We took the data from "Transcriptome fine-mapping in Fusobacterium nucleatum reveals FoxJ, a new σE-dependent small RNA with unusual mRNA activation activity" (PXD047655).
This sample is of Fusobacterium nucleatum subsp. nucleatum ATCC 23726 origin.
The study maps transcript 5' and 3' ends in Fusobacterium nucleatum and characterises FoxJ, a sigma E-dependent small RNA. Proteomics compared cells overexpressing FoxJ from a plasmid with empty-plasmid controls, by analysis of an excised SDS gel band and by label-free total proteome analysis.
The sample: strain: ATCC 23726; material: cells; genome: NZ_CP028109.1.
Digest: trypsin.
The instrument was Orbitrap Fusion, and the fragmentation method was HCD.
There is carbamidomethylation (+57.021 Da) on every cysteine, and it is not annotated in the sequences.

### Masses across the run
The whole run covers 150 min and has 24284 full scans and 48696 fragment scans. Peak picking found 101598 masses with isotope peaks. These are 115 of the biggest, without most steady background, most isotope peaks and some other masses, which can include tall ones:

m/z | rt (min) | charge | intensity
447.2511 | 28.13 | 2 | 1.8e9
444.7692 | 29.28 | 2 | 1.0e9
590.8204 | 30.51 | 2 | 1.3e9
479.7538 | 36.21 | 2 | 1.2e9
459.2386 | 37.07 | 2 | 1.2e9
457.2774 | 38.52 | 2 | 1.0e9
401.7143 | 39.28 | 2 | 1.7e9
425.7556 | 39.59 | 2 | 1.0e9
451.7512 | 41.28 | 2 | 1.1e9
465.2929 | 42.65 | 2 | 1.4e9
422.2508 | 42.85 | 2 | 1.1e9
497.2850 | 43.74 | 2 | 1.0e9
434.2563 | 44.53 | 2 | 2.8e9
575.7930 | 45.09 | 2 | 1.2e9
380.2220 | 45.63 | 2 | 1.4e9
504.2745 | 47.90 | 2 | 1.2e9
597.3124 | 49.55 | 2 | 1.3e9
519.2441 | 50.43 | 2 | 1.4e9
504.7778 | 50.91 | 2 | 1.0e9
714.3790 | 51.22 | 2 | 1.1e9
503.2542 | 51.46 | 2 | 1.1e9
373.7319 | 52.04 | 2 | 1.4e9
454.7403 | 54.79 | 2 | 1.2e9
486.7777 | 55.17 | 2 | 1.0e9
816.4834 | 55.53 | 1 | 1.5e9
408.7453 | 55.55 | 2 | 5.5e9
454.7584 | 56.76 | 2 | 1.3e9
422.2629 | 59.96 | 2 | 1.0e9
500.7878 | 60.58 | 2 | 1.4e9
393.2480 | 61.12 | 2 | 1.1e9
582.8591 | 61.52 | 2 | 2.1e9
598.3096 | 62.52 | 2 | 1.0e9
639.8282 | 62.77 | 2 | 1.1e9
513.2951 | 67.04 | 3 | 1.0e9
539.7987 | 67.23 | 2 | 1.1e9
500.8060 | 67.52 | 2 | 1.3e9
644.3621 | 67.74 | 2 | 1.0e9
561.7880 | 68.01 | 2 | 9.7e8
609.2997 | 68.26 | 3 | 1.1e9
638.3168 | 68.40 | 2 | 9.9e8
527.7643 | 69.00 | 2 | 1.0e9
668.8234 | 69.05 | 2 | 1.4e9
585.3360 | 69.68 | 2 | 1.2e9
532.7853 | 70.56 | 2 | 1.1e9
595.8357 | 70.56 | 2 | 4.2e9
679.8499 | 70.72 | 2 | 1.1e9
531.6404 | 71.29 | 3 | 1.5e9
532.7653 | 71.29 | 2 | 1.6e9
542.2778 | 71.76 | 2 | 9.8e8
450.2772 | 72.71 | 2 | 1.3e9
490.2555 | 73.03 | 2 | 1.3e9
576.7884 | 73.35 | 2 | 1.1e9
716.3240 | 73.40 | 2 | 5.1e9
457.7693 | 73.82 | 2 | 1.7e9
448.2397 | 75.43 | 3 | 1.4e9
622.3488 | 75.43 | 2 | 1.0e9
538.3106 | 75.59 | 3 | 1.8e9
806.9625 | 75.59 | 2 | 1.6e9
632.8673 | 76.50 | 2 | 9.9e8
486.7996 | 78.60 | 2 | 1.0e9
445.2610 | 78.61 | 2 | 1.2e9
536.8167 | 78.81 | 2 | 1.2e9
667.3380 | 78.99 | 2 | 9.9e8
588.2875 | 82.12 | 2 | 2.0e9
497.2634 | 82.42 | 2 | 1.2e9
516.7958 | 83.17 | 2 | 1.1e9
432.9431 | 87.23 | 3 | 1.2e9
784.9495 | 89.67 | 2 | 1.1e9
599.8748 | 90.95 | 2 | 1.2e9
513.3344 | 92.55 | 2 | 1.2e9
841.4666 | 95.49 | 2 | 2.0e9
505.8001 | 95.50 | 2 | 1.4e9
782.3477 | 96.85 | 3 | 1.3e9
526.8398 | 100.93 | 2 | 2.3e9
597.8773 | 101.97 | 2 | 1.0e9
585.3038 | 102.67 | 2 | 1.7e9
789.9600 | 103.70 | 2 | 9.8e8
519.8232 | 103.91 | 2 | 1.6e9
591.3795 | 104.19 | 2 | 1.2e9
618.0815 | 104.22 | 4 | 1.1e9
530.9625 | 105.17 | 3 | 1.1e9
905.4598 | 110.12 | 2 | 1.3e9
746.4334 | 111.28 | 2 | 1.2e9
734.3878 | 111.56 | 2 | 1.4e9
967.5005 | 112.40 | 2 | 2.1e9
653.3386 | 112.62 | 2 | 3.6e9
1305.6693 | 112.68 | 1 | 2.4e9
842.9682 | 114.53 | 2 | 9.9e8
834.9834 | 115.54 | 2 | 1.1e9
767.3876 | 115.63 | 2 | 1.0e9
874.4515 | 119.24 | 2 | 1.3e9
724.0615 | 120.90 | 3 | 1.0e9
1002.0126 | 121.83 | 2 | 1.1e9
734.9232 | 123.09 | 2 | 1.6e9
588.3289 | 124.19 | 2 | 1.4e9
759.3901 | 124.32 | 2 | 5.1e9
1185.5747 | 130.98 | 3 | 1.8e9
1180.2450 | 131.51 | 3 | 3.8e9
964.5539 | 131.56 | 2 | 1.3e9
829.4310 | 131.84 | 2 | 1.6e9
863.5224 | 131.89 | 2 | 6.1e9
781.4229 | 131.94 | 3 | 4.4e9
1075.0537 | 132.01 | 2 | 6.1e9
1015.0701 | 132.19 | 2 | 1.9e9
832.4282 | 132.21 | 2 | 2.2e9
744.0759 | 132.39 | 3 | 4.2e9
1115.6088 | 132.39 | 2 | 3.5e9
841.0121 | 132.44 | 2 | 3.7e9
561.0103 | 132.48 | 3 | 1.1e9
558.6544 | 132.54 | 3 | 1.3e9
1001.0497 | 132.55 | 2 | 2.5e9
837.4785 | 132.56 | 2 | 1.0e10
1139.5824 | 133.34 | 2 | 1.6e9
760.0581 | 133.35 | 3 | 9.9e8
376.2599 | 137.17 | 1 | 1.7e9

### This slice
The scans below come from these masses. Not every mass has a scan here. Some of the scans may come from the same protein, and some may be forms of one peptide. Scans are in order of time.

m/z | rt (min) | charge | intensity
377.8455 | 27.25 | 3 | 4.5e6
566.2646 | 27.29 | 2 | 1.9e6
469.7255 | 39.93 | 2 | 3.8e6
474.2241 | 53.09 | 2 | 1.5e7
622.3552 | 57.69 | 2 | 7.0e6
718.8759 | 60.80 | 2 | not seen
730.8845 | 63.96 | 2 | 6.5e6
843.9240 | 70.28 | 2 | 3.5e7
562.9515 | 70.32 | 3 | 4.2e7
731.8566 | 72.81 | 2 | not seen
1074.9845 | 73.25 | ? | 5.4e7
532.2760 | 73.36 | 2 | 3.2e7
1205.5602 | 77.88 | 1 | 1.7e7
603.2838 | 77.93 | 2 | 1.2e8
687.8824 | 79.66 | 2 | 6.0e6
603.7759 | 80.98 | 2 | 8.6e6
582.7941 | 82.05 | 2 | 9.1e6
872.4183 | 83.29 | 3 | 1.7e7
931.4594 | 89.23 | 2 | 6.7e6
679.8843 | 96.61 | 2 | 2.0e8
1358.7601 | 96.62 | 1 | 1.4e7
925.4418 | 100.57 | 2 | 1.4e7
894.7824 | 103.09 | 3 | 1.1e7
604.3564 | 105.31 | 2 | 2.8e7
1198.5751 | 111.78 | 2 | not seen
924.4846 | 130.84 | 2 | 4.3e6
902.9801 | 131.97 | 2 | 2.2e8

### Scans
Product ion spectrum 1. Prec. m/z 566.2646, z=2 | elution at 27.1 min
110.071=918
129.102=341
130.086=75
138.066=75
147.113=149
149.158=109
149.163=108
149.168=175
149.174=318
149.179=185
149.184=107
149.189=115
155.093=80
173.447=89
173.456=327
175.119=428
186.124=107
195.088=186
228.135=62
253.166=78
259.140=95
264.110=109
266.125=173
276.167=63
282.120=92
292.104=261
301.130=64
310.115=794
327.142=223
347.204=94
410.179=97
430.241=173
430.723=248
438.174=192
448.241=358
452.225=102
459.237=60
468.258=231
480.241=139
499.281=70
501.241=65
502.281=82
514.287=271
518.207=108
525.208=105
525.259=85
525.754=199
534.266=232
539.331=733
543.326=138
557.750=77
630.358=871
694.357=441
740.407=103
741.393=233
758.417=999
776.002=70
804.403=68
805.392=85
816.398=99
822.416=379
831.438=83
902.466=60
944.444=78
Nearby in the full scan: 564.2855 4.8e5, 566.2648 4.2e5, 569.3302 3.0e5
Putative IDs:
- DGHQSLM[Oxidation]ATR, confident, 99%
Marked peaks: y1 at 175.119 | y2 at 276.167 | y3 at 347.204 | y6 at 694.357 | y7 at 822.416 | y8(2+) at 480.241 | b3 at 310.115 | b4 at 438.174 | b5 at 525.208 | y2-NH3 at 259.140 | y4-CH4SO at 430.241 | y5-CH4SO at 543.326 | y6-CH4SO at 630.358 | y7-CH4SO at 758.417 | y7-H2O at 804.403 | y7-NH3 at 805.392 | y8-CH4SO(2+) at 448.241 | b3-H2O at 292.104 | a3 at 282.120 | a4 at 410.179 | prec-CH4SO(2+) at 534.266 | prec-NH3(2+) at 557.750 | imm. H at 110.071

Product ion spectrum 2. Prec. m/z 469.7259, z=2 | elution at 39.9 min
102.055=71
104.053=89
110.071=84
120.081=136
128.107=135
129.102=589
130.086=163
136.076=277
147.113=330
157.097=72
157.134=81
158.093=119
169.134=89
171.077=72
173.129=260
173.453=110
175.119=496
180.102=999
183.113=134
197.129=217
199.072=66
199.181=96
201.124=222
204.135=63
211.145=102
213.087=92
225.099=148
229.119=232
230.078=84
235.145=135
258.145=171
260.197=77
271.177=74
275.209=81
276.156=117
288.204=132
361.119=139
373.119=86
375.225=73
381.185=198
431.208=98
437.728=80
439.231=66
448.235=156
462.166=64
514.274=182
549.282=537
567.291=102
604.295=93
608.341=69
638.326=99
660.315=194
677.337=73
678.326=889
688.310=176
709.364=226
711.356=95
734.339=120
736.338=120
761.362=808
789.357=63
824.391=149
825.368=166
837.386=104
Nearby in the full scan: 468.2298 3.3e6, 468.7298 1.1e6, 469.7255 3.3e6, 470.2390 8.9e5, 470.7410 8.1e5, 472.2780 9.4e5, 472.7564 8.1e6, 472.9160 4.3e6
Putative IDs:
- IM[Oxidation]ETCLR, confident, 99%
Marked peaks: y1 at 175.119 | y2 at 288.204 | y3 at 448.235 | y4 at 549.282 | y5 at 678.326 | y6 at 825.368 | y1-NH3 at 158.093 | y2-NH3 at 271.177 | y3-NH3 at 431.208 | y5-H2O at 660.315 | y6-CH4SO at 761.362 | b2-CH4SO at 197.129 | prec-CH4SO(2+) at 437.728 | imm. E at 102.055 | imm. M at 104.053

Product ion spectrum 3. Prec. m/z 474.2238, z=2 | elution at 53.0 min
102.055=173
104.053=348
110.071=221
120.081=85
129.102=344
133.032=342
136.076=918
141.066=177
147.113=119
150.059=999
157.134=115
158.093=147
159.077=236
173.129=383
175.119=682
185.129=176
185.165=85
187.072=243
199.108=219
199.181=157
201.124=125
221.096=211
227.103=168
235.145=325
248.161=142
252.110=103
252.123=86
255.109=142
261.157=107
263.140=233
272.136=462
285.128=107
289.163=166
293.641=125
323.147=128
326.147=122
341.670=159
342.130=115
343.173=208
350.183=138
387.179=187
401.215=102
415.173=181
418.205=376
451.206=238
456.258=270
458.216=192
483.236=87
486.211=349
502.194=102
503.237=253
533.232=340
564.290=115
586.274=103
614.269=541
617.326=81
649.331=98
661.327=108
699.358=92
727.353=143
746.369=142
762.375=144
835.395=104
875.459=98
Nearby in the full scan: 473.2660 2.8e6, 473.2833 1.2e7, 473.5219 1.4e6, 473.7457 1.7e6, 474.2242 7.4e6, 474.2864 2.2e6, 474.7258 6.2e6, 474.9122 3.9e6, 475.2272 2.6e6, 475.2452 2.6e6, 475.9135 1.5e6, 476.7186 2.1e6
Putative IDs:
- YGGHAQLAM, confident, 99%
Marked peaks: y1 at 150.059 | b4 at 415.173 | b5 at 486.211 | b6 at 614.269 | b7 at 727.353 | a4 at 387.179 | a5 at 458.216 | a6 at 586.274 | a7 at 699.358 | internal-GGH at 252.110 | internal-GGHA at 323.147 | imm. M at 104.053 | imm. H at 110.071 | imm. Y at 136.076

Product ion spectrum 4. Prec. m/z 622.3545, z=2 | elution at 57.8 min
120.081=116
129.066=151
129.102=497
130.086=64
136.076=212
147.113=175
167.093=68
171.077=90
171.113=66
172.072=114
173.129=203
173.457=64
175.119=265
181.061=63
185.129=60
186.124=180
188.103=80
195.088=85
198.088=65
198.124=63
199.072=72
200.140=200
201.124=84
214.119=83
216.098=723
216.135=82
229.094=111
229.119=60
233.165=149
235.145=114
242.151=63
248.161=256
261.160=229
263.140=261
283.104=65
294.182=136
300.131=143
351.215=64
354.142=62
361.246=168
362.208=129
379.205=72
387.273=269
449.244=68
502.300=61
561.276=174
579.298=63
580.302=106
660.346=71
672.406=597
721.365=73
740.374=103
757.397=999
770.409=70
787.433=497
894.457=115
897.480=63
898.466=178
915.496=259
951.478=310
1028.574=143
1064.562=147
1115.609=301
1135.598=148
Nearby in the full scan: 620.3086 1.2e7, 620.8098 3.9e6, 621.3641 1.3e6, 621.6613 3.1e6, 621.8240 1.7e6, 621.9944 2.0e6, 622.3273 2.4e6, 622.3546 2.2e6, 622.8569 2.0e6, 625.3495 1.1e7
Putative IDs:
- KSIQN[Deamidated]GIDIVR, confident, 99%
Marked peaks: y1 at 175.119 | y3 at 387.273 | y4 at 502.300 | y6 at 672.406 | y7 at 787.433 | y8 at 915.496 | y9 at 1028.574 | y10 at 1115.609 | b2 at 216.135 | y7-NH3 at 770.409 | y8-H2O at 897.480 | y8-NH3 at 898.466 | y8-H2O(2+) at 449.244 | b2-H2O at 198.124

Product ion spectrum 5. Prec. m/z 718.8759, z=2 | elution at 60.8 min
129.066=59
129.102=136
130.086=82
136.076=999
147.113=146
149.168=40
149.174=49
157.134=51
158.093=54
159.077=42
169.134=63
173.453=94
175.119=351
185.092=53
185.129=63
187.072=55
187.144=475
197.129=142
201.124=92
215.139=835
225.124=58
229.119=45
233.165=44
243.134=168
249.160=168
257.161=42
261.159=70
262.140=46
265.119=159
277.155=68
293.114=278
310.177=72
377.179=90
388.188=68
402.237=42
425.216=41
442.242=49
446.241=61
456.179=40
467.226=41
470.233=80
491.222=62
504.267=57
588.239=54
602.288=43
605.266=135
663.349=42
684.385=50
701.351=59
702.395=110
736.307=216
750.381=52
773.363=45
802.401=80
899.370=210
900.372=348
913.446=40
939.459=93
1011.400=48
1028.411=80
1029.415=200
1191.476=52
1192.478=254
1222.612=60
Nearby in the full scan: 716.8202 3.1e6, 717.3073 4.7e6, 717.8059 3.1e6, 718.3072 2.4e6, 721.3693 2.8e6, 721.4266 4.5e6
Putative IDs:
- TISPVHTVEYYK, confident, 99%
Marked peaks: y1 at 147.113 | y2 at 310.177 | y4 at 602.288 | y5 at 701.351 | y6 at 802.401 | y7 at 939.459 | y7(2+) at 470.233 | y10 at 1222.612 | b2 at 215.139 | y1-H2O at 129.102 | y1-NH3 at 130.086 | b2-H2O at 197.129 | a2 at 187.144 | internal-EYY at 456.179 | internal-HTVE at 467.226 | internal-PVHTVE at 663.349 | imm. Y at 136.076

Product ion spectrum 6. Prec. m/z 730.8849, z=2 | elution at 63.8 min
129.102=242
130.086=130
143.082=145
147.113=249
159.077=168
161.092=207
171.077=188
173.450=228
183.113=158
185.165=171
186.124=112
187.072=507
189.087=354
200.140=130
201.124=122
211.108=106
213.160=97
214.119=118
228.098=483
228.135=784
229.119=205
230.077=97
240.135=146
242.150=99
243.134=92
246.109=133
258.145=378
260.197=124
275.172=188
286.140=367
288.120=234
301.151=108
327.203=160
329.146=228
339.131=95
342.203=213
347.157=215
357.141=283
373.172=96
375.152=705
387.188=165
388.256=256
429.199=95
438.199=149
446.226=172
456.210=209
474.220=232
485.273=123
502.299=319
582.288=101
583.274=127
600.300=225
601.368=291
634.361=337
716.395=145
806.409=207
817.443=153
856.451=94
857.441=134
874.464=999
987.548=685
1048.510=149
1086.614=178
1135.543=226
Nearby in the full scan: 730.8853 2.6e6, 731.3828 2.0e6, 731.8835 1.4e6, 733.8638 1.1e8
Putative IDs:
- STGEVIGTDVNLQK, confident, 99%
Marked peaks: y1 at 147.113 | y2 at 275.172 | y3 at 388.256 | y4 at 502.299 | y5 at 601.368 | y6 at 716.395 | y7 at 817.443 | y8 at 874.464 | y9 at 987.548 | y10 at 1086.614 | b2 at 189.087 | b3 at 246.109 | b4 at 375.152 | b5 at 474.220 | y1-H2O at 129.102 | y1-NH3 at 130.086 | y2-NH3 at 258.145 | y4-NH3 at 485.273 | y8-H2O at 856.451 | y8-NH3 at 857.441 | b2-H2O at 171.077 | b3-H2O at 228.098 | b4-H2O at 357.141 | b5-H2O at 456.210 | a2 at 161.092 | a4 at 347.157 | a5 at 446.226 | internal-TG at 159.077 | internal-VI-CO at 185.165 | internal-VN-CO at 186.124 | internal-GE at 187.072 | internal-NL-CO at 200.140 | internal-EV-CO at 201.124 | internal-EV-H2O at 211.108 | internal-VI at 213.160 | internal-VN at 214.119 | internal-NL at 228.135 | internal-EV at 229.119 | internal-LQ at 242.150 | internal-GEV at 286.140 | internal-TGE at 288.120 | internal-VNL at 327.203 | internal-DVN at 329.146 | internal-EVI at 342.203 | internal-GTDV at 373.172 | internal-TGEV at 387.188

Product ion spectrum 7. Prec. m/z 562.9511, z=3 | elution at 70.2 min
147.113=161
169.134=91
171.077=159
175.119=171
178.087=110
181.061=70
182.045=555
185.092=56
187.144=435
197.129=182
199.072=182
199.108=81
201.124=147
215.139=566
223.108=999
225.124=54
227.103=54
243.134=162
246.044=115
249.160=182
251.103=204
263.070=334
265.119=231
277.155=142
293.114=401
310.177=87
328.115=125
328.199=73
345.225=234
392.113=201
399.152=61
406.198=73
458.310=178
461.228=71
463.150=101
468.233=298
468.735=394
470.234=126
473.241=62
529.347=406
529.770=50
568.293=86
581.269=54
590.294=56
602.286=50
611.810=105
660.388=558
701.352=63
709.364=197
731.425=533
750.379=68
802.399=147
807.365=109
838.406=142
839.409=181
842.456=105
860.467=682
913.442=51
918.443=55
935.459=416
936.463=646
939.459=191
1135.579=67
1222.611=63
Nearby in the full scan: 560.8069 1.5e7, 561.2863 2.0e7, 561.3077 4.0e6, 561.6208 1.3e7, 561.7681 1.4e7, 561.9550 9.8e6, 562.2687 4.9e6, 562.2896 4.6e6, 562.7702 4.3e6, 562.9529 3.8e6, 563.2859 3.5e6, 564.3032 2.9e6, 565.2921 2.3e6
Relative to scan 5, this peptide measures about 250.09 Da heavier. Recurring here: that scan's y1, y2, y4, y5, y6, y7, y7(2+) and y10.
Putative IDs:
- SYTISPVHTVEYYK, confident, 99%
Marked peaks: y1 at 147.113 | y2 at 310.177 | y3 at 473.241 | y4 at 602.286 | y5 at 701.352 | y6 at 802.399 | y7 at 939.459 | y7(2+) at 470.234 | y9 at 1135.579 | y9(2+) at 568.293 | y10 at 1222.611 | y10(2+) at 611.810 | b2 at 251.103 | y7-H2O(2+) at 461.228 | a2 at 223.108

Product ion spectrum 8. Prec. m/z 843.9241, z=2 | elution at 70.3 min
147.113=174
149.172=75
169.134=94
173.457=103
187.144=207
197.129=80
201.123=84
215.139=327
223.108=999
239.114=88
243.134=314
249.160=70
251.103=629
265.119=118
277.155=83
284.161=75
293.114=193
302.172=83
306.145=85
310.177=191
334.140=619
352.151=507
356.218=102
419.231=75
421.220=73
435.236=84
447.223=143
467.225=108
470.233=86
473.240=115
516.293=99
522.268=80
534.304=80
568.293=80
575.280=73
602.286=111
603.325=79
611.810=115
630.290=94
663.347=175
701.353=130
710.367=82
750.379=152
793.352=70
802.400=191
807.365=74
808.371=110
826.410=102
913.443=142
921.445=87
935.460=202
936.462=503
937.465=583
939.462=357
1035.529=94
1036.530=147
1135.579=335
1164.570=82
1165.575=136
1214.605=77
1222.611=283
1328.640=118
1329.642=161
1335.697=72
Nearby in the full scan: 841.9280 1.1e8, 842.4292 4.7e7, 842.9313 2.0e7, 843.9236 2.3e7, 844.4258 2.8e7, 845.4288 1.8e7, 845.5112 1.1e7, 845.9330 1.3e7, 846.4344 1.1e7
Same neutral mass as scan 7, at another charge and at about the same time. Shared peaks include that scan's y5, y6, y7, y7(2+), y9, y9(2+), y10 and y10(2+).
Putative IDs:
- SYTISPVHTVEYYK, confident, 99%
Marked peaks: y1 at 147.113 | y2 at 310.177 | y3 at 473.240 | y4 at 602.286 | y5 at 701.353 | y6 at 802.400 | y7 at 939.462 | y7(2+) at 470.233 | y9 at 1135.579 | y9(2+) at 568.293 | y10 at 1222.611 | y10(2+) at 611.810 | y11 at 1335.697 | b2 at 251.103 | b3 at 352.151 | b11 at 1214.605 | y7-H2O at 921.445 | y12-NH3(2+) at 710.367 | b3-H2O at 334.140 | b4-H2O at 447.223 | a2 at 223.108 | internal-PV-CO at 169.134 | internal-TI-CO at 187.144 | internal-PV at 197.129 | internal-IS at 201.123 | internal-TI at 215.139 | internal-HT at 239.114 | internal-YT at 265.119 | internal-SPV at 284.161 | internal-EY at 293.114 | internal-TIS at 302.172 | internal-SPVH at 421.220 | internal-PVHT at 435.236 | internal-HTVE at 467.225 | internal-PVHTV at 534.304 | internal-PVHTVE at 663.347

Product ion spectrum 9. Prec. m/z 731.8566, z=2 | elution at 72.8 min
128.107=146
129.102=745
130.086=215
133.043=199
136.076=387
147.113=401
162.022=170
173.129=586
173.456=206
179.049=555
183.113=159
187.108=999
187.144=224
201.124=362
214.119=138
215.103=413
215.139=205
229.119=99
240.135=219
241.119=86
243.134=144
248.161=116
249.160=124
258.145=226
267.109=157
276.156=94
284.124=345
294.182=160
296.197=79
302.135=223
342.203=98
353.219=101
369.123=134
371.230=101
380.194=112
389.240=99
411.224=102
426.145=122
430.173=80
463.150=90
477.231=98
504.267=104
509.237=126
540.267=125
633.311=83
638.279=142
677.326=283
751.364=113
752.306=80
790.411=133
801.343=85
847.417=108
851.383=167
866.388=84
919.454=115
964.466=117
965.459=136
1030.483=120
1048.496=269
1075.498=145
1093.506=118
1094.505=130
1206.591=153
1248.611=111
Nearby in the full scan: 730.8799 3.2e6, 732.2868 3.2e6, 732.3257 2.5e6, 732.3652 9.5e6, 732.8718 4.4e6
Putative IDs:
- DVSIEEIHEYTK, confident, 99%
Marked peaks: y1 at 147.113 | y2 at 248.161 | y3 at 411.224 | y4 at 540.267 | y5 at 677.326 | y6 at 790.411 | y7 at 919.454 | y8 at 1048.496 | y10 at 1248.611 | b2 at 215.103 | b3 at 302.135 | y1-H2O at 129.102 | y1-NH3 at 130.086 | y8-H2O at 1030.483 | b3-H2O at 284.124 | a2 at 187.108 | internal-EIH at 380.194 | internal-HEY at 430.173 | internal-EEIH at 509.237 | imm. Y at 136.076
Looks chimeric with: KEIELSMEDIEK (2+, m/z 732.37): b2 at 258.145 | y2 at 276.156 | b3 at 371.230 | y3 at 389.240 | y4 at 504.267 | y5 at 633.311 | y7 at 851.383 | y8 at 964.466 | b9 at 1075.498 | y9 at 1093.506 | y10 at 1206.591

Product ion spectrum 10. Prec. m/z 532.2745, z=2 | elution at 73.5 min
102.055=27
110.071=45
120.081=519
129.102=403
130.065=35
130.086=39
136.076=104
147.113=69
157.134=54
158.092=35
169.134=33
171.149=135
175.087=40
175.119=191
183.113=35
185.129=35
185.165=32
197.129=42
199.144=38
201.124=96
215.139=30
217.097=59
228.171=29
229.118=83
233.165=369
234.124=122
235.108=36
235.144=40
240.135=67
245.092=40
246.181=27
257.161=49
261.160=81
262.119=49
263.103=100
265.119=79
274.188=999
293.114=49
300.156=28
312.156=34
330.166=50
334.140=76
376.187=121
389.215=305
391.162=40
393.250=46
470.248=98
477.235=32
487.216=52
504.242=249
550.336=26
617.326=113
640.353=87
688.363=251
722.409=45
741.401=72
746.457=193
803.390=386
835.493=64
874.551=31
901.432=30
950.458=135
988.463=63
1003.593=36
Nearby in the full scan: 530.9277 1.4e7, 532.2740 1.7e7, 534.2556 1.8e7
Putative IDs:
- IFDALN[Deamidated]DVR, confident, 99%
Marked peaks: y1 at 175.119 | y2 at 274.188 | y3 at 389.215 | y4 at 504.242 | y5 at 617.326 | y6 at 688.363 | y7 at 803.390 | y8 at 950.458 | b2 at 261.160 | b3 at 376.187 | y1-NH3 at 158.092 | y2-NH3 at 257.161 | y4-NH3 at 487.216 | a2 at 233.165 | internal-AL-CO at 157.134 | internal-AL at 185.129 | internal-LN[Deamidated]-CO at 201.124 | internal-LN[Deamidated] at 229.118 | internal-FD-CO at 235.108 | internal-FD at 263.103 | internal-DAL at 300.156 | internal-FDA at 334.140 | imm. F at 120.081

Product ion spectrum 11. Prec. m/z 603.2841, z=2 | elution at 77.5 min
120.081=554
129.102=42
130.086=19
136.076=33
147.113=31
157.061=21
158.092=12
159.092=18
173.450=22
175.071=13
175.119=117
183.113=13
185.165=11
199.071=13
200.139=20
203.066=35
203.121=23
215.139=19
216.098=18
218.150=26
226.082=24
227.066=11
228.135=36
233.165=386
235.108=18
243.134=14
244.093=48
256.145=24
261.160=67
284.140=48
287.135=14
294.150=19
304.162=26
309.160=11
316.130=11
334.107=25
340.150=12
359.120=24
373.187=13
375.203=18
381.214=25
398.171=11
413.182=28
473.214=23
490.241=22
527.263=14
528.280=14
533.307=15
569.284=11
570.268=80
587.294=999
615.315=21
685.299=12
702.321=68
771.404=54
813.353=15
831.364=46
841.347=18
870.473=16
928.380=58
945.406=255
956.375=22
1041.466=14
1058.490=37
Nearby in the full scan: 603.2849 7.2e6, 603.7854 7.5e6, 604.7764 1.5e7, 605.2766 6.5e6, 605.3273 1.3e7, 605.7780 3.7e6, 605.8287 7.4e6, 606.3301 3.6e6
Putative IDs:
- FLNEDPWER, confident, 99%
Marked peaks: y1 at 175.119 | y2 at 304.162 | y3 at 490.241 | y4 at 587.294 | y4(2+) at 294.150 | y5 at 702.321 | y6 at 831.364 | y7 at 945.406 | y8 at 1058.490 | b2 at 261.160 | b3 at 375.203 | y1-NH3 at 158.092 | y2-NH3 at 287.135 | y4-H2O at 569.284 | y4-NH3 at 570.268 | y5-NH3 at 685.299 | y6-H2O at 813.353 | y7-NH3 at 928.380 | y8-NH3 at 1041.466 | a2 at 233.165 | internal-LN-CO at 200.139 | internal-NE-CO at 216.098 | internal-NE-H2O at 226.082 | internal-LN at 228.135 | internal-NE at 244.093 | internal-PW-CO at 256.145 | internal-PW at 284.140 | internal-WE at 316.130 | internal-NED at 359.120 | internal-PWE at 413.182 | imm. F at 120.081 | imm. W at 159.092

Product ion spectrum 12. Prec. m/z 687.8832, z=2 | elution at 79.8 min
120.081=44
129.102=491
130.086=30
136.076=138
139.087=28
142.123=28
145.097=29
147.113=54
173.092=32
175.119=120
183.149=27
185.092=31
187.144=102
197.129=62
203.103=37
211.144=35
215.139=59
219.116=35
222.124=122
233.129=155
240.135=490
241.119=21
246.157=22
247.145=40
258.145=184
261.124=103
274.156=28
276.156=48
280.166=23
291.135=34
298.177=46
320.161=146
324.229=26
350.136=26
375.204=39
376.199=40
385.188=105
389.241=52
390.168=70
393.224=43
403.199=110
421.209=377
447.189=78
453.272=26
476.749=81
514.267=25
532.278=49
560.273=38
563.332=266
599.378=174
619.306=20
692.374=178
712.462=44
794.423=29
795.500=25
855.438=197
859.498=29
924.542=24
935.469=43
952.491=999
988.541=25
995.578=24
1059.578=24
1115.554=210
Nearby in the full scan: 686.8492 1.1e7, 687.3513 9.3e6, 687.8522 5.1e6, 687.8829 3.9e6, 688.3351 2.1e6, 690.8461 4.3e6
Putative IDs:
- LTTAEM[Oxidation]LPIIEK, confident, 99%
Marked peaks: y1 at 147.113 | y2 at 276.156 | y3 at 389.241 | y5 at 599.378 | y6 at 712.462 | y7 at 859.498 | y8 at 988.541 | y9 at 1059.578 | b2 at 215.139 | y1-H2O at 129.102 | y1-NH3 at 130.086 | y2-H2O at 258.145 | y7-CH4SO at 795.500 | y8-CH4SO at 924.542 | y9-CH4SO at 995.578 | b2-H2O at 197.129 | b3-H2O at 298.177 | b8-H2O at 855.438 | a2 at 187.144
Looks chimeric with: EKYPYEGIFAR (2+, m/z 686.85): y1 at 175.119 | y2 at 246.157 | y3 at 393.224 | b3 at 421.209 | y5 at 563.332 | y6 at 692.374 | y8 at 952.491 | y9 at 1115.554

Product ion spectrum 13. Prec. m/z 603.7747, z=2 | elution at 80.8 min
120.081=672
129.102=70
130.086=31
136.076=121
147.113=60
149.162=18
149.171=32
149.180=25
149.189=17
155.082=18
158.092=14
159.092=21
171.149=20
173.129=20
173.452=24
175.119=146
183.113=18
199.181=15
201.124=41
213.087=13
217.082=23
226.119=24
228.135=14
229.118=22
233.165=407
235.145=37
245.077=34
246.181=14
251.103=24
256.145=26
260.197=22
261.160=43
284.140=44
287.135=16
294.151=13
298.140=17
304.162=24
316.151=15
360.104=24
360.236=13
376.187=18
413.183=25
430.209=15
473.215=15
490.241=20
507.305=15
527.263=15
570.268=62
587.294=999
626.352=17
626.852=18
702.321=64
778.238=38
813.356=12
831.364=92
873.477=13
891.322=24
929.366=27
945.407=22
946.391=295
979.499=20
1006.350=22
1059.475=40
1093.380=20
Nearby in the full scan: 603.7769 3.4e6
Compared with scan 11, this peptide measures about 0.98 Da heavier. Recurring here: that scan's b2, y1, y2, y3, y4, y4(2+), y5 and y6. Moved by the same mass: scan 11's b3 to 376.187, y7 to 946.391, y8 to 1059.475.
Putative IDs:
- FLN[Deamidated]EDPWER, confident, 99%
Marked peaks: y1 at 175.119 | y2 at 304.162 | y3 at 490.241 | y4 at 587.294 | y4(2+) at 294.151 | y5 at 702.321 | y6 at 831.364 | y7 at 946.391 | y8 at 1059.475 | b2 at 261.160 | b3 at 376.187 | y1-NH3 at 158.092 | y2-NH3 at 287.135 | y3-NH3 at 473.215 | y4-NH3 at 570.268 | y6-H2O at 813.356 | y7-NH3 at 929.366 | a2 at 233.165 | internal-LN[Deamidated]-CO at 201.124 | internal-DP at 213.087 | internal-N[Deamidated]E-CO at 217.082 | internal-LN[Deamidated] at 229.118 | internal-N[Deamidated]E at 245.077 | internal-PW-CO at 256.145 | internal-PW at 284.140 | internal-N[Deamidated]ED at 360.104 | internal-PWE at 413.183 | imm. F at 120.081 | imm. W at 159.092

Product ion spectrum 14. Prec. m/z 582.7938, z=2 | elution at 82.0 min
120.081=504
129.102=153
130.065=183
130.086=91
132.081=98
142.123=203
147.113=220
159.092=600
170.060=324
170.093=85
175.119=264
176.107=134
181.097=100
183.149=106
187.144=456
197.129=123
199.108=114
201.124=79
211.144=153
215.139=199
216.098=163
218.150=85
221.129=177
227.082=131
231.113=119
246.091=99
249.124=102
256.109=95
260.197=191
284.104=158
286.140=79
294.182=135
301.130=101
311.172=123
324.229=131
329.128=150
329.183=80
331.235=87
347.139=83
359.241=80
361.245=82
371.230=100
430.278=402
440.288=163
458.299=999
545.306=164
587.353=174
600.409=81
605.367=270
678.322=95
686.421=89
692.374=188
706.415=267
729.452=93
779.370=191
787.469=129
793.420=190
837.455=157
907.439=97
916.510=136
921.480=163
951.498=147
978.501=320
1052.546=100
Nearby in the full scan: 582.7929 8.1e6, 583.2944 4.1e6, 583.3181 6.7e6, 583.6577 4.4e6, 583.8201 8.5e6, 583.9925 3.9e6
Putative IDs:
- WGGATFDAALR, confident, 99%
Marked peaks: y1 at 175.119 | y3 at 359.241 | y4 at 430.278 | y5 at 545.306 | y6 at 692.374 | y7 at 793.420 | y9 at 921.480 | y10 at 978.501 | b3 at 301.130 | imm. F at 120.081 | imm. W at 159.092

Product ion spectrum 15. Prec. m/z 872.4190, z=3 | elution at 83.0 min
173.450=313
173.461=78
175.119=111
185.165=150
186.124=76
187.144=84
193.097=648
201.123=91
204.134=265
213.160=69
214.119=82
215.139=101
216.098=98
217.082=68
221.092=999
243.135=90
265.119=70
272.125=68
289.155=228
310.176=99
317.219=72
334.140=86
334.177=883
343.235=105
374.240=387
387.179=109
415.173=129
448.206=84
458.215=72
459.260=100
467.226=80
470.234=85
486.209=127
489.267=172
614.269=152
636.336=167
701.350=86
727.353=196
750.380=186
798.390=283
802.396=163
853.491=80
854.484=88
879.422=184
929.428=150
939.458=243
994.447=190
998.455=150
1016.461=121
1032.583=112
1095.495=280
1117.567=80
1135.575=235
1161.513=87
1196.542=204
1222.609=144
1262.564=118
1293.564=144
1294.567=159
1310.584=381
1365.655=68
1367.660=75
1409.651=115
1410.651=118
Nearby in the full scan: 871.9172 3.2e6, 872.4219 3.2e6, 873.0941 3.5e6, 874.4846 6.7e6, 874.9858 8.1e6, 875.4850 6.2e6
Compared with scan 8, this peptide measures about 928.40 Da heavier. Recurring here: that scan's y2, y5, y6, y7, y7(2+), y9 and y10.
Putative IDs:
- YGGHAQLAMSYTISPVHTVEYYK, probable, 90%
Marked peaks: y2 at 310.176 | y5 at 701.350 | y6 at 802.396 | y7 at 939.458 | y7(2+) at 470.234 | y9 at 1135.575 | y10 at 1222.609 | b2 at 221.092 | b4 at 415.173 | b5 at 486.209 | b6 at 614.269 | b7 at 727.353 | b8 at 798.390 | b9 at 929.428 | b10 at 1016.461 | y9-H2O at 1117.567 | b10-H2O at 998.455 | b11-H2O at 1161.513 | b12-H2O at 1262.564 | a2 at 193.097 | a4 at 387.179 | a5 at 458.215 | internal-HTVE at 467.226
Looks chimeric with: GYLVNTTDENFDGLGK (2+, m/z 871.92): y2 at 204.134 | y3 at 317.219 | b3 at 334.177 | y4 at 374.240 | y5 at 489.267 | y6 at 636.336 | y7 at 750.380 | y8 at 879.422 | y9 at 994.447 | y10 at 1095.495 | y11 at 1196.542 | y12 at 1310.584 | y13 at 1409.651

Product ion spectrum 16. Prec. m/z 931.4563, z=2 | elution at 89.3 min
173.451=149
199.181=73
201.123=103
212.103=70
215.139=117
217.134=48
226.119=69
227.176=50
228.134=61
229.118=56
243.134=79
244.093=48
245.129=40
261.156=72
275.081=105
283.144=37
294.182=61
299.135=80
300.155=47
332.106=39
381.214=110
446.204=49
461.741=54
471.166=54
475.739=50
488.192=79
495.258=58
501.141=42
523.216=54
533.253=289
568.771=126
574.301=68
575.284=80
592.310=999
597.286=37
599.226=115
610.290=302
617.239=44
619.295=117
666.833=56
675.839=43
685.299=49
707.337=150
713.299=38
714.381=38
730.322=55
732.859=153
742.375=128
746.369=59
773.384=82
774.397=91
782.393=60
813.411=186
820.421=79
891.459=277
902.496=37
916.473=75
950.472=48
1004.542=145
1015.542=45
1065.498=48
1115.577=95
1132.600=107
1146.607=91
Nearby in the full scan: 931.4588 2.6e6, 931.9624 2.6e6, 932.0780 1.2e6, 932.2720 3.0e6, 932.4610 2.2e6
Putative IDs:
- IEGGCNVQIALDPNSFK, confident, 99%
Marked peaks: y2 at 294.182 | y3 at 381.214 | y4 at 495.258 | y5 at 592.310 | y6 at 707.337 | y7 at 820.421 | y8 at 891.459 | y9 at 1004.542 | y10 at 1132.600 | b2 at 243.134 | b3 at 300.155 | b7 at 730.322 | y5-H2O at 574.301 | y5-NH3 at 575.284 | y10-NH3 at 1115.577 | b7-NH3 at 713.299 | a2 at 215.139 | internal-LD-CO at 201.123 | internal-PN at 212.103 | internal-VQ at 228.134 | internal-LD at 229.118 | internal-EGG at 244.093 | internal-CN at 275.081 | internal-PNS at 299.135 | internal-PNSF at 446.204

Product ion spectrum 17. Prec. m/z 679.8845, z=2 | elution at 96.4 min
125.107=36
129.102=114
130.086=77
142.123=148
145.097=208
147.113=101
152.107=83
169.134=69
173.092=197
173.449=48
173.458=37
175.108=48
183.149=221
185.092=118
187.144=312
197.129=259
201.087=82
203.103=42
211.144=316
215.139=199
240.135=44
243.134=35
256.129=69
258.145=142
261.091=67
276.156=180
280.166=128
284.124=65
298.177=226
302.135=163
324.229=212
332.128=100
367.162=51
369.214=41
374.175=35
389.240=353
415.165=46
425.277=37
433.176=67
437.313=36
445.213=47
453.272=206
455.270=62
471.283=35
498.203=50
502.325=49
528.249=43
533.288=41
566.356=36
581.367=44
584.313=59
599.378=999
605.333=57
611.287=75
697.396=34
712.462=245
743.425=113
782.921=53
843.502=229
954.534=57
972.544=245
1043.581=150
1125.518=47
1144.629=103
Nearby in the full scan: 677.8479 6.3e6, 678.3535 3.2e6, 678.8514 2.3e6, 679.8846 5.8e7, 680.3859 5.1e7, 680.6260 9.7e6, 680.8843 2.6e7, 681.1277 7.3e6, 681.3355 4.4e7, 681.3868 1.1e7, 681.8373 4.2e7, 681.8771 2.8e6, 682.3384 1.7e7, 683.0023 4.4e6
Against scan 12, this peptide measures about 16.00 Da lighter. The peaks in common include that scan's b2, y1, y2, y3, y5 and y6. Moved by the same mass: that scan's y7 to 843.502, y8 to 972.544, y9 to 1043.581.
Putative IDs:
- LTTAEMLPIIEK, confident, 99%
Marked peaks: y1 at 147.113 | y2 at 276.156 | y3 at 389.240 | y4 at 502.325 | y5 at 599.378 | y6 at 712.462 | y7 at 843.502 | y8 at 972.544 | y9 at 1043.581 | y10 at 1144.629 | b2 at 215.139 | y1-H2O at 129.102 | y1-NH3 at 130.086 | y2-H2O at 258.145 | y5-H2O at 581.367 | y8-H2O at 954.534 | b2-H2O at 197.129 | b3-H2O at 298.177 | b4-H2O at 369.214 | a2 at 187.144 | internal-TA-CO at 145.097 | internal-TA at 173.092 | internal-TT-CO at 175.108 | internal-LP-CO at 183.149 | internal-TT-H2O at 185.092 | internal-AE at 201.087 | internal-TT at 203.103 | internal-LP at 211.144 | internal-IE at 243.134 | internal-EM at 261.091 | internal-TAE-H2O at 284.124 | internal-TAE at 302.135 | internal-LPI at 324.229 | internal-AEM at 332.128 | internal-EML at 374.175 | internal-TAEM at 433.176 | internal-LPII at 437.313 | internal-AEML at 445.213 | internal-PIIE at 453.272 | internal-MLPI at 455.270

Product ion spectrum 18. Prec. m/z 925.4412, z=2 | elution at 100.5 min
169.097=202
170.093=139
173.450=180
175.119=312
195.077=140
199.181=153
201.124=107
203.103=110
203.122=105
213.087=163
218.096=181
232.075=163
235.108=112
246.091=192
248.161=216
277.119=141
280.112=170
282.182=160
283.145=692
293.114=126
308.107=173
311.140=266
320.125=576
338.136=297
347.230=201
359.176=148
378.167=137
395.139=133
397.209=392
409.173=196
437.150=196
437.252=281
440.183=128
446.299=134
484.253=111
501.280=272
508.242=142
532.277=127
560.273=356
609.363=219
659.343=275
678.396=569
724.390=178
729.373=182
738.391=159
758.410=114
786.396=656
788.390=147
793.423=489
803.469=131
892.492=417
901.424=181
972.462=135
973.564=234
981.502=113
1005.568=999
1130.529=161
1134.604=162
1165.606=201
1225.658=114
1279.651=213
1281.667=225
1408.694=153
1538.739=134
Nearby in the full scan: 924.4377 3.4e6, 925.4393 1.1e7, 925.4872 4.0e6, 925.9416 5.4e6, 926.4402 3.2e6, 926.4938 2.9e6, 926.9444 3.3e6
Putative IDs:
- SSYACFEPAIDYVVTK, confident, 99%
Marked peaks: y2 at 248.161 | y3 at 347.230 | y4 at 446.299 | y5 at 609.363 | y6 at 724.390 | y9 at 1005.568 | y10 at 1134.604 | y11 at 1281.667 | b3 at 338.136 | b4 at 409.173 | b3-H2O at 320.125 | internal-PAI at 282.182 | internal-DYV at 378.167 | internal-YAC at 395.139 | internal-PAID at 397.209 | internal-CFE at 437.150 | internal-PAIDY at 560.273 | internal-PAIDYV at 659.343
Looks chimeric with: FYEENCLVDQIYVR (2+, m/z 924.44): y1 at 175.119 | b2 at 311.140 | y3 at 437.252 | b3 at 440.183 | y5 at 678.396 | y6 at 793.423 | y7 at 892.492 | y9 at 1165.606 | y10 at 1279.651 | y11 at 1408.694

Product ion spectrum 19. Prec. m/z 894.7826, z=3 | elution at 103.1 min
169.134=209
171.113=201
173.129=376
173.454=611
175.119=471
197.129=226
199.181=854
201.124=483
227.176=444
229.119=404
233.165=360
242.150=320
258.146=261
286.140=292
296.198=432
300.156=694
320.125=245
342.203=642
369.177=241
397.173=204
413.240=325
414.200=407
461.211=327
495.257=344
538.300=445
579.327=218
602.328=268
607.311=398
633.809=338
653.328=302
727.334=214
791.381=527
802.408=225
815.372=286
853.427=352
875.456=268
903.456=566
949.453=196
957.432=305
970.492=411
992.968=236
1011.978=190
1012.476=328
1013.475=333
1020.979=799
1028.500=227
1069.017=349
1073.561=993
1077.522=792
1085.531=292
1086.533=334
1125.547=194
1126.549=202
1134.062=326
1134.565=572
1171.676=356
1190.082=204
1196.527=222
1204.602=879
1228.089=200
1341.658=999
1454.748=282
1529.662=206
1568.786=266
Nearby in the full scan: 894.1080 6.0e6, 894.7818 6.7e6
Putative IDs:
- N[Deamidated]GIQILGSSLDSIDTAEDRDRFEK at M+2, probable, 90%
Marked peaks: y4 at 579.327 | y10(2+) at 633.809 | y13(2+) at 791.381 | y18(2+) at 1020.979 | y19(2+) at 1077.522 | y20(2+) at 1134.062 | b3 at 286.140 | b4 at 414.200 | y18-H2O(2+) at 1011.978 | y19-NH3(2+) at 1069.017 | y20-NH3(2+) at 1125.547 | b4-NH3 at 397.173 | b16-H2O at 1568.786 | a3 at 258.146 | y18-H2O(2+) 13C at 1012.476 | y20(2+) 13C at 1134.565

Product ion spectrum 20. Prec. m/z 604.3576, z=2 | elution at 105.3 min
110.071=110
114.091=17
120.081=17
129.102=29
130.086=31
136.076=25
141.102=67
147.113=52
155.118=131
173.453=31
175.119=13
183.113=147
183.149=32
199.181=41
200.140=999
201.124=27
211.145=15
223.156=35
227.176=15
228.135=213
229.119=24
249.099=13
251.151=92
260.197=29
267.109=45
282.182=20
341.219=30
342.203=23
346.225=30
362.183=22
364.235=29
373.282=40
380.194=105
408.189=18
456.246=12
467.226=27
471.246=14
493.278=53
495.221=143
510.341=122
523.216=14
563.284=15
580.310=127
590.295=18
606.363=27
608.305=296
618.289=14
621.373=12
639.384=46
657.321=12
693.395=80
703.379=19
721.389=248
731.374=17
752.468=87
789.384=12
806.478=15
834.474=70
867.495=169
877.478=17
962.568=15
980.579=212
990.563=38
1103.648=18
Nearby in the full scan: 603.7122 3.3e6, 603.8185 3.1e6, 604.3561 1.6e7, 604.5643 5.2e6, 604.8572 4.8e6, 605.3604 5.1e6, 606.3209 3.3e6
Putative IDs:
- NIIDLEHLLK, confident, 99%
Marked peaks: y1 at 147.113 | y2 at 260.197 | y3 at 373.282 | y4 at 510.341 | y5 at 639.384 | y6 at 752.468 | y7 at 867.495 | y8 at 980.579 | b2 at 228.135 | b3 at 341.219 | b4 at 456.246 | y1-H2O at 129.102 | y1-NH3 at 130.086 | y5-H2O at 621.373 | y8-H2O at 962.568 | a2 at 200.140 | internal-II-CO at 199.181 | internal-ID-CO at 201.124 | internal-HL-CO at 223.156 | internal-II at 227.176 | internal-ID at 229.119 | internal-EH-H2O at 249.099 | internal-HL at 251.151 | internal-EH at 267.109 | internal-IID at 342.203 | internal-LEH-H2O at 362.183 | internal-HLL at 364.235 | internal-LEH at 380.194 | internal-IDLE at 471.246 | internal-LEHL at 493.278 | internal-DLEH at 495.221 | imm. H at 110.071

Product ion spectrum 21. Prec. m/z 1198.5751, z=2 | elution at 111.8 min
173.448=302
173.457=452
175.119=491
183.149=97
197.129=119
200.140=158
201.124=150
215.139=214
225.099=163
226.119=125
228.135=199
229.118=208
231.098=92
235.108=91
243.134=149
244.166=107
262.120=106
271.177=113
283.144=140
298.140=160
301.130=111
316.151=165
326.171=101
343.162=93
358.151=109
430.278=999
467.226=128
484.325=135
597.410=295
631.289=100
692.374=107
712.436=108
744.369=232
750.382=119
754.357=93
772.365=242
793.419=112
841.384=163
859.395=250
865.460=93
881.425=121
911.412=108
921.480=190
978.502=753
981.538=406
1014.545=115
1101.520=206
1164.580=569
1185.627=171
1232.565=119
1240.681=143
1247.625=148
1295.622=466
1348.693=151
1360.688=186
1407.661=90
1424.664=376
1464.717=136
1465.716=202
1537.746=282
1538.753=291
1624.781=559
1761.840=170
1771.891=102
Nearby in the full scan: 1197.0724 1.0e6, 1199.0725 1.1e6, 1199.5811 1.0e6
Against scan 14, the neutral mass is about 1231.56 Da heavier. The peaks in common include scan 14's y1, y4, y6, y7, y9 and y10.
Putative IDs:
- LDSVGYHSLEMWGGATFDAALR, confident, 99%
Marked peaks: y1 at 175.119 | y4 at 430.278 | y6 at 692.374 | y7 at 793.419 | y9 at 921.480 | y10 at 978.502 | y11 at 1164.580 | y12 at 1295.622 | y13 at 1424.664 | y14 at 1537.746 | y15 at 1624.781 | y16 at 1761.840 | y16(2+) at 881.425 | b2 at 229.118 | b3 at 316.151 | b7 at 772.365 | b8 at 859.395 | b10 at 1101.520 | b11 at 1232.565 | y2-NH3 at 271.177 | b3-H2O at 298.140 | b7-H2O at 754.357 | b8-H2O at 841.384 | a2 at 201.124 | a7 at 744.369 | internal-LE-CO at 215.139 | internal-HS at 225.099 | internal-LE at 243.134 | internal-YH at 301.130 | internal-GYH at 358.151 | internal-HSLE at 467.226 | y14 13C at 1538.753

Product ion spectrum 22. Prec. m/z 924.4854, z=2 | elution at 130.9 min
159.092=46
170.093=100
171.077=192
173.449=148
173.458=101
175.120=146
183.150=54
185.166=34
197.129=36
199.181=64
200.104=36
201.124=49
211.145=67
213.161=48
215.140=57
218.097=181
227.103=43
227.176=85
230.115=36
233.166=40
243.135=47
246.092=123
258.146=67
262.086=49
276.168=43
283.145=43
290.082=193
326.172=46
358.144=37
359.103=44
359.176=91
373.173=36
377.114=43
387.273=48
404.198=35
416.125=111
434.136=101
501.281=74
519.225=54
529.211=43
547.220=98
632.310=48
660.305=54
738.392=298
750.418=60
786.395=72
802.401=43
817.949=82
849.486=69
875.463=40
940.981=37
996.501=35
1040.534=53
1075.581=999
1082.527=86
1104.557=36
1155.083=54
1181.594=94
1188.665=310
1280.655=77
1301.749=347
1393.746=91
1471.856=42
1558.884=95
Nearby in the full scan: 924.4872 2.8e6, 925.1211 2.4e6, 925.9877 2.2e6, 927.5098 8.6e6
Putative IDs:
- [Carbamyl]-DMSGILLPEVAYELVR, probable, 85%
- something unlisted, unlikely, 15%
Marked peaks: y1 at 175.120 | y3 at 387.273 | y6 at 750.418 | y7 at 849.486 | y9 at 1075.581 | y10 at 1188.665 | y11 at 1301.749 | y13 at 1471.856 | y14 at 1558.884 | b2 at 290.082 | b3 at 377.114 | b4 at 434.136 | b5 at 547.220 | b6 at 660.305 | b3-H2O at 359.103 | b4-H2O at 416.125 | b5-H2O at 529.211 | a2 at 262.086 | a5 at 519.225 | a6 at 632.310 | internal-LP-CO at 183.150 | internal-LV-CO at 185.166 | internal-IL-CO at 199.181 | internal-LP at 211.145 | internal-LV at 213.161 | internal-EL-CO at 215.140 | internal-PE at 227.103 | internal-IL at 227.176 | internal-EL at 243.135 | internal-SGI at 258.146 | internal-PEV at 326.172

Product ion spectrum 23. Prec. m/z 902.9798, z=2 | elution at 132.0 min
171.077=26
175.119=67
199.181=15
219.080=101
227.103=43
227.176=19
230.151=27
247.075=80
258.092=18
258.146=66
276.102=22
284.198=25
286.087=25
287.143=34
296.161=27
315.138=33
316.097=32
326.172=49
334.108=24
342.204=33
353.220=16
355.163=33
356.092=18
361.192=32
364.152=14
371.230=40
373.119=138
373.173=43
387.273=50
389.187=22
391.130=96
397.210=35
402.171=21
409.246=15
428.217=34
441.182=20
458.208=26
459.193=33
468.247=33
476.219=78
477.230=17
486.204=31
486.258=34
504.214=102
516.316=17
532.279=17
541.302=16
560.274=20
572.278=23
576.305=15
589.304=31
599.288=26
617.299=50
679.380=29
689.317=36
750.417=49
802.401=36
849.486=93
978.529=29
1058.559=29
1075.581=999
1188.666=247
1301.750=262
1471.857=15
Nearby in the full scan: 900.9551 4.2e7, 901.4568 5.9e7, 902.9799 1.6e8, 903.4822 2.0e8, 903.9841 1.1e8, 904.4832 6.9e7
Relative to scan 22, the neutral mass is about 43.01 Da lighter. Shared peaks include scan 22's y1, y3, y6, y7, y9, y10, y11 and y13. Shifted by that mass: scan 22's b2 to 247.075, b3 to 334.108, b4 to 391.130, b5 to 504.214, b6 to 617.299.
Putative IDs:
- DMSGILLPEVAYELVR, confident, 99%
Marked peaks: y1 at 175.119 | y3 at 387.273 | y4 at 516.316 | y5 at 679.380 | y6 at 750.417 | y7 at 849.486 | y8 at 978.529 | y9 at 1075.581 | y10 at 1188.666 | y11 at 1301.750 | y13 at 1471.857 | b2 at 247.075 | b3 at 334.108 | b4 at 391.130 | b5 at 504.214 | b6 at 617.299 | y9-NH3 at 1058.559 | b3-H2O at 316.097 | b4-H2O at 373.119 | b5-H2O at 486.204 | b6-H2O at 599.288 | a2 at 219.080 | a5 at 476.219 | a6 at 589.304 | internal-IL-CO at 199.181 | internal-PE at 227.103 | internal-IL at 227.176 | internal-MSG-H2O at 258.092 | internal-SGI at 258.146 | internal-MSG at 276.102 | internal-GIL at 284.198 | internal-PEV at 326.172 | internal-ELV at 342.204 | internal-AYE at 364.152 | internal-SGIL at 371.230 | internal-MSGI at 389.187 | internal-PEVA at 397.210 | internal-PEVAY at 560.274 | internal-PEVAYE at 689.317

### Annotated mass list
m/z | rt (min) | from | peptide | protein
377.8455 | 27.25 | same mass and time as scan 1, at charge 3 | DGHQSLM[Oxidation]ATR | oadA
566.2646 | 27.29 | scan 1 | DGHQSLM[Oxidation]ATR | oadA
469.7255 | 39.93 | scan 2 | IM[Oxidation]ETCLR | oadA
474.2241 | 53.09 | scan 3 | YGGHAQLAM | oadA
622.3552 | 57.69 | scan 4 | KSIQN[Deamidated]GIDIVR | oadA
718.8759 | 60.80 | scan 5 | TISPVHTVEYYK | oadA
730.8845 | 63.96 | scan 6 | STGEVIGTDVNLQK | carB
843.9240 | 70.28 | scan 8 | SYTISPVHTVEYYK | oadA
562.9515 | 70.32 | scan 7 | SYTISPVHTVEYYK | oadA
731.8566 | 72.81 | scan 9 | DVSIEEIHEYTK | carB
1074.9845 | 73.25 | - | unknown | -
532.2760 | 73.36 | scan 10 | IFDALN[Deamidated]DVR | oadA
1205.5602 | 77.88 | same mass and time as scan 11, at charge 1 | FLNEDPWER | oadA
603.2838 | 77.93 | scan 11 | FLNEDPWER | oadA
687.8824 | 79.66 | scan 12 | LTTAEM[Oxidation]LPIIEK | oadA
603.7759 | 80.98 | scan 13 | FLN[Deamidated]EDPWER | oadA
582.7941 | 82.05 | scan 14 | WGGATFDAALR | oadA
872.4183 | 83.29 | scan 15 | YGGHAQLAMSYTISPVHTVEYYK | oadA
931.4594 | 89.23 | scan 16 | IEGGCNVQIALDPNSFK | carB
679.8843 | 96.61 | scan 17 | LTTAEMLPIIEK | oadA
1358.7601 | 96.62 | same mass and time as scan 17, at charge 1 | LTTAEMLPIIEK | oadA
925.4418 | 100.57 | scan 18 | SSYACFEPAIDYVVTK | carB
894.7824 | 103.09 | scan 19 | N[Deamidated]GIQILGSSLDSIDTAEDRDRFEK at M+2 | carB
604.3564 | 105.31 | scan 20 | NIIDLEHLLK | carB
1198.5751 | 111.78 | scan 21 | LDSVGYHSLEMWGGATFDAALR | oadA
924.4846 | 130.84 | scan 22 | [Carbamyl]-DMSGILLPEVAYELVR | oadA
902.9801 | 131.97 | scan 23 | DMSGILLPEVAYELVR | oadA

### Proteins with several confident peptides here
- Scans 1, 2, 3, 4, 5, 7, 8, 10, 11, 12, 13, 14, 15, 17, 21, 22 and 23: 13 peptides of HMGL-like protein (oadA, D5RB19). These scans cover residues 6-65, 104-123, 135-157 and 175-190 of its 448 residues.
- Scans 6, 9, 16, 18, 19 and 20: 6 peptides of Carbamoyl phosphate synthase large chain (carB, Q8RG86). These scans cover residues 277-293, 341-356, 442-453, 464-473, 649-672 and 906-919 of its 1058 residues.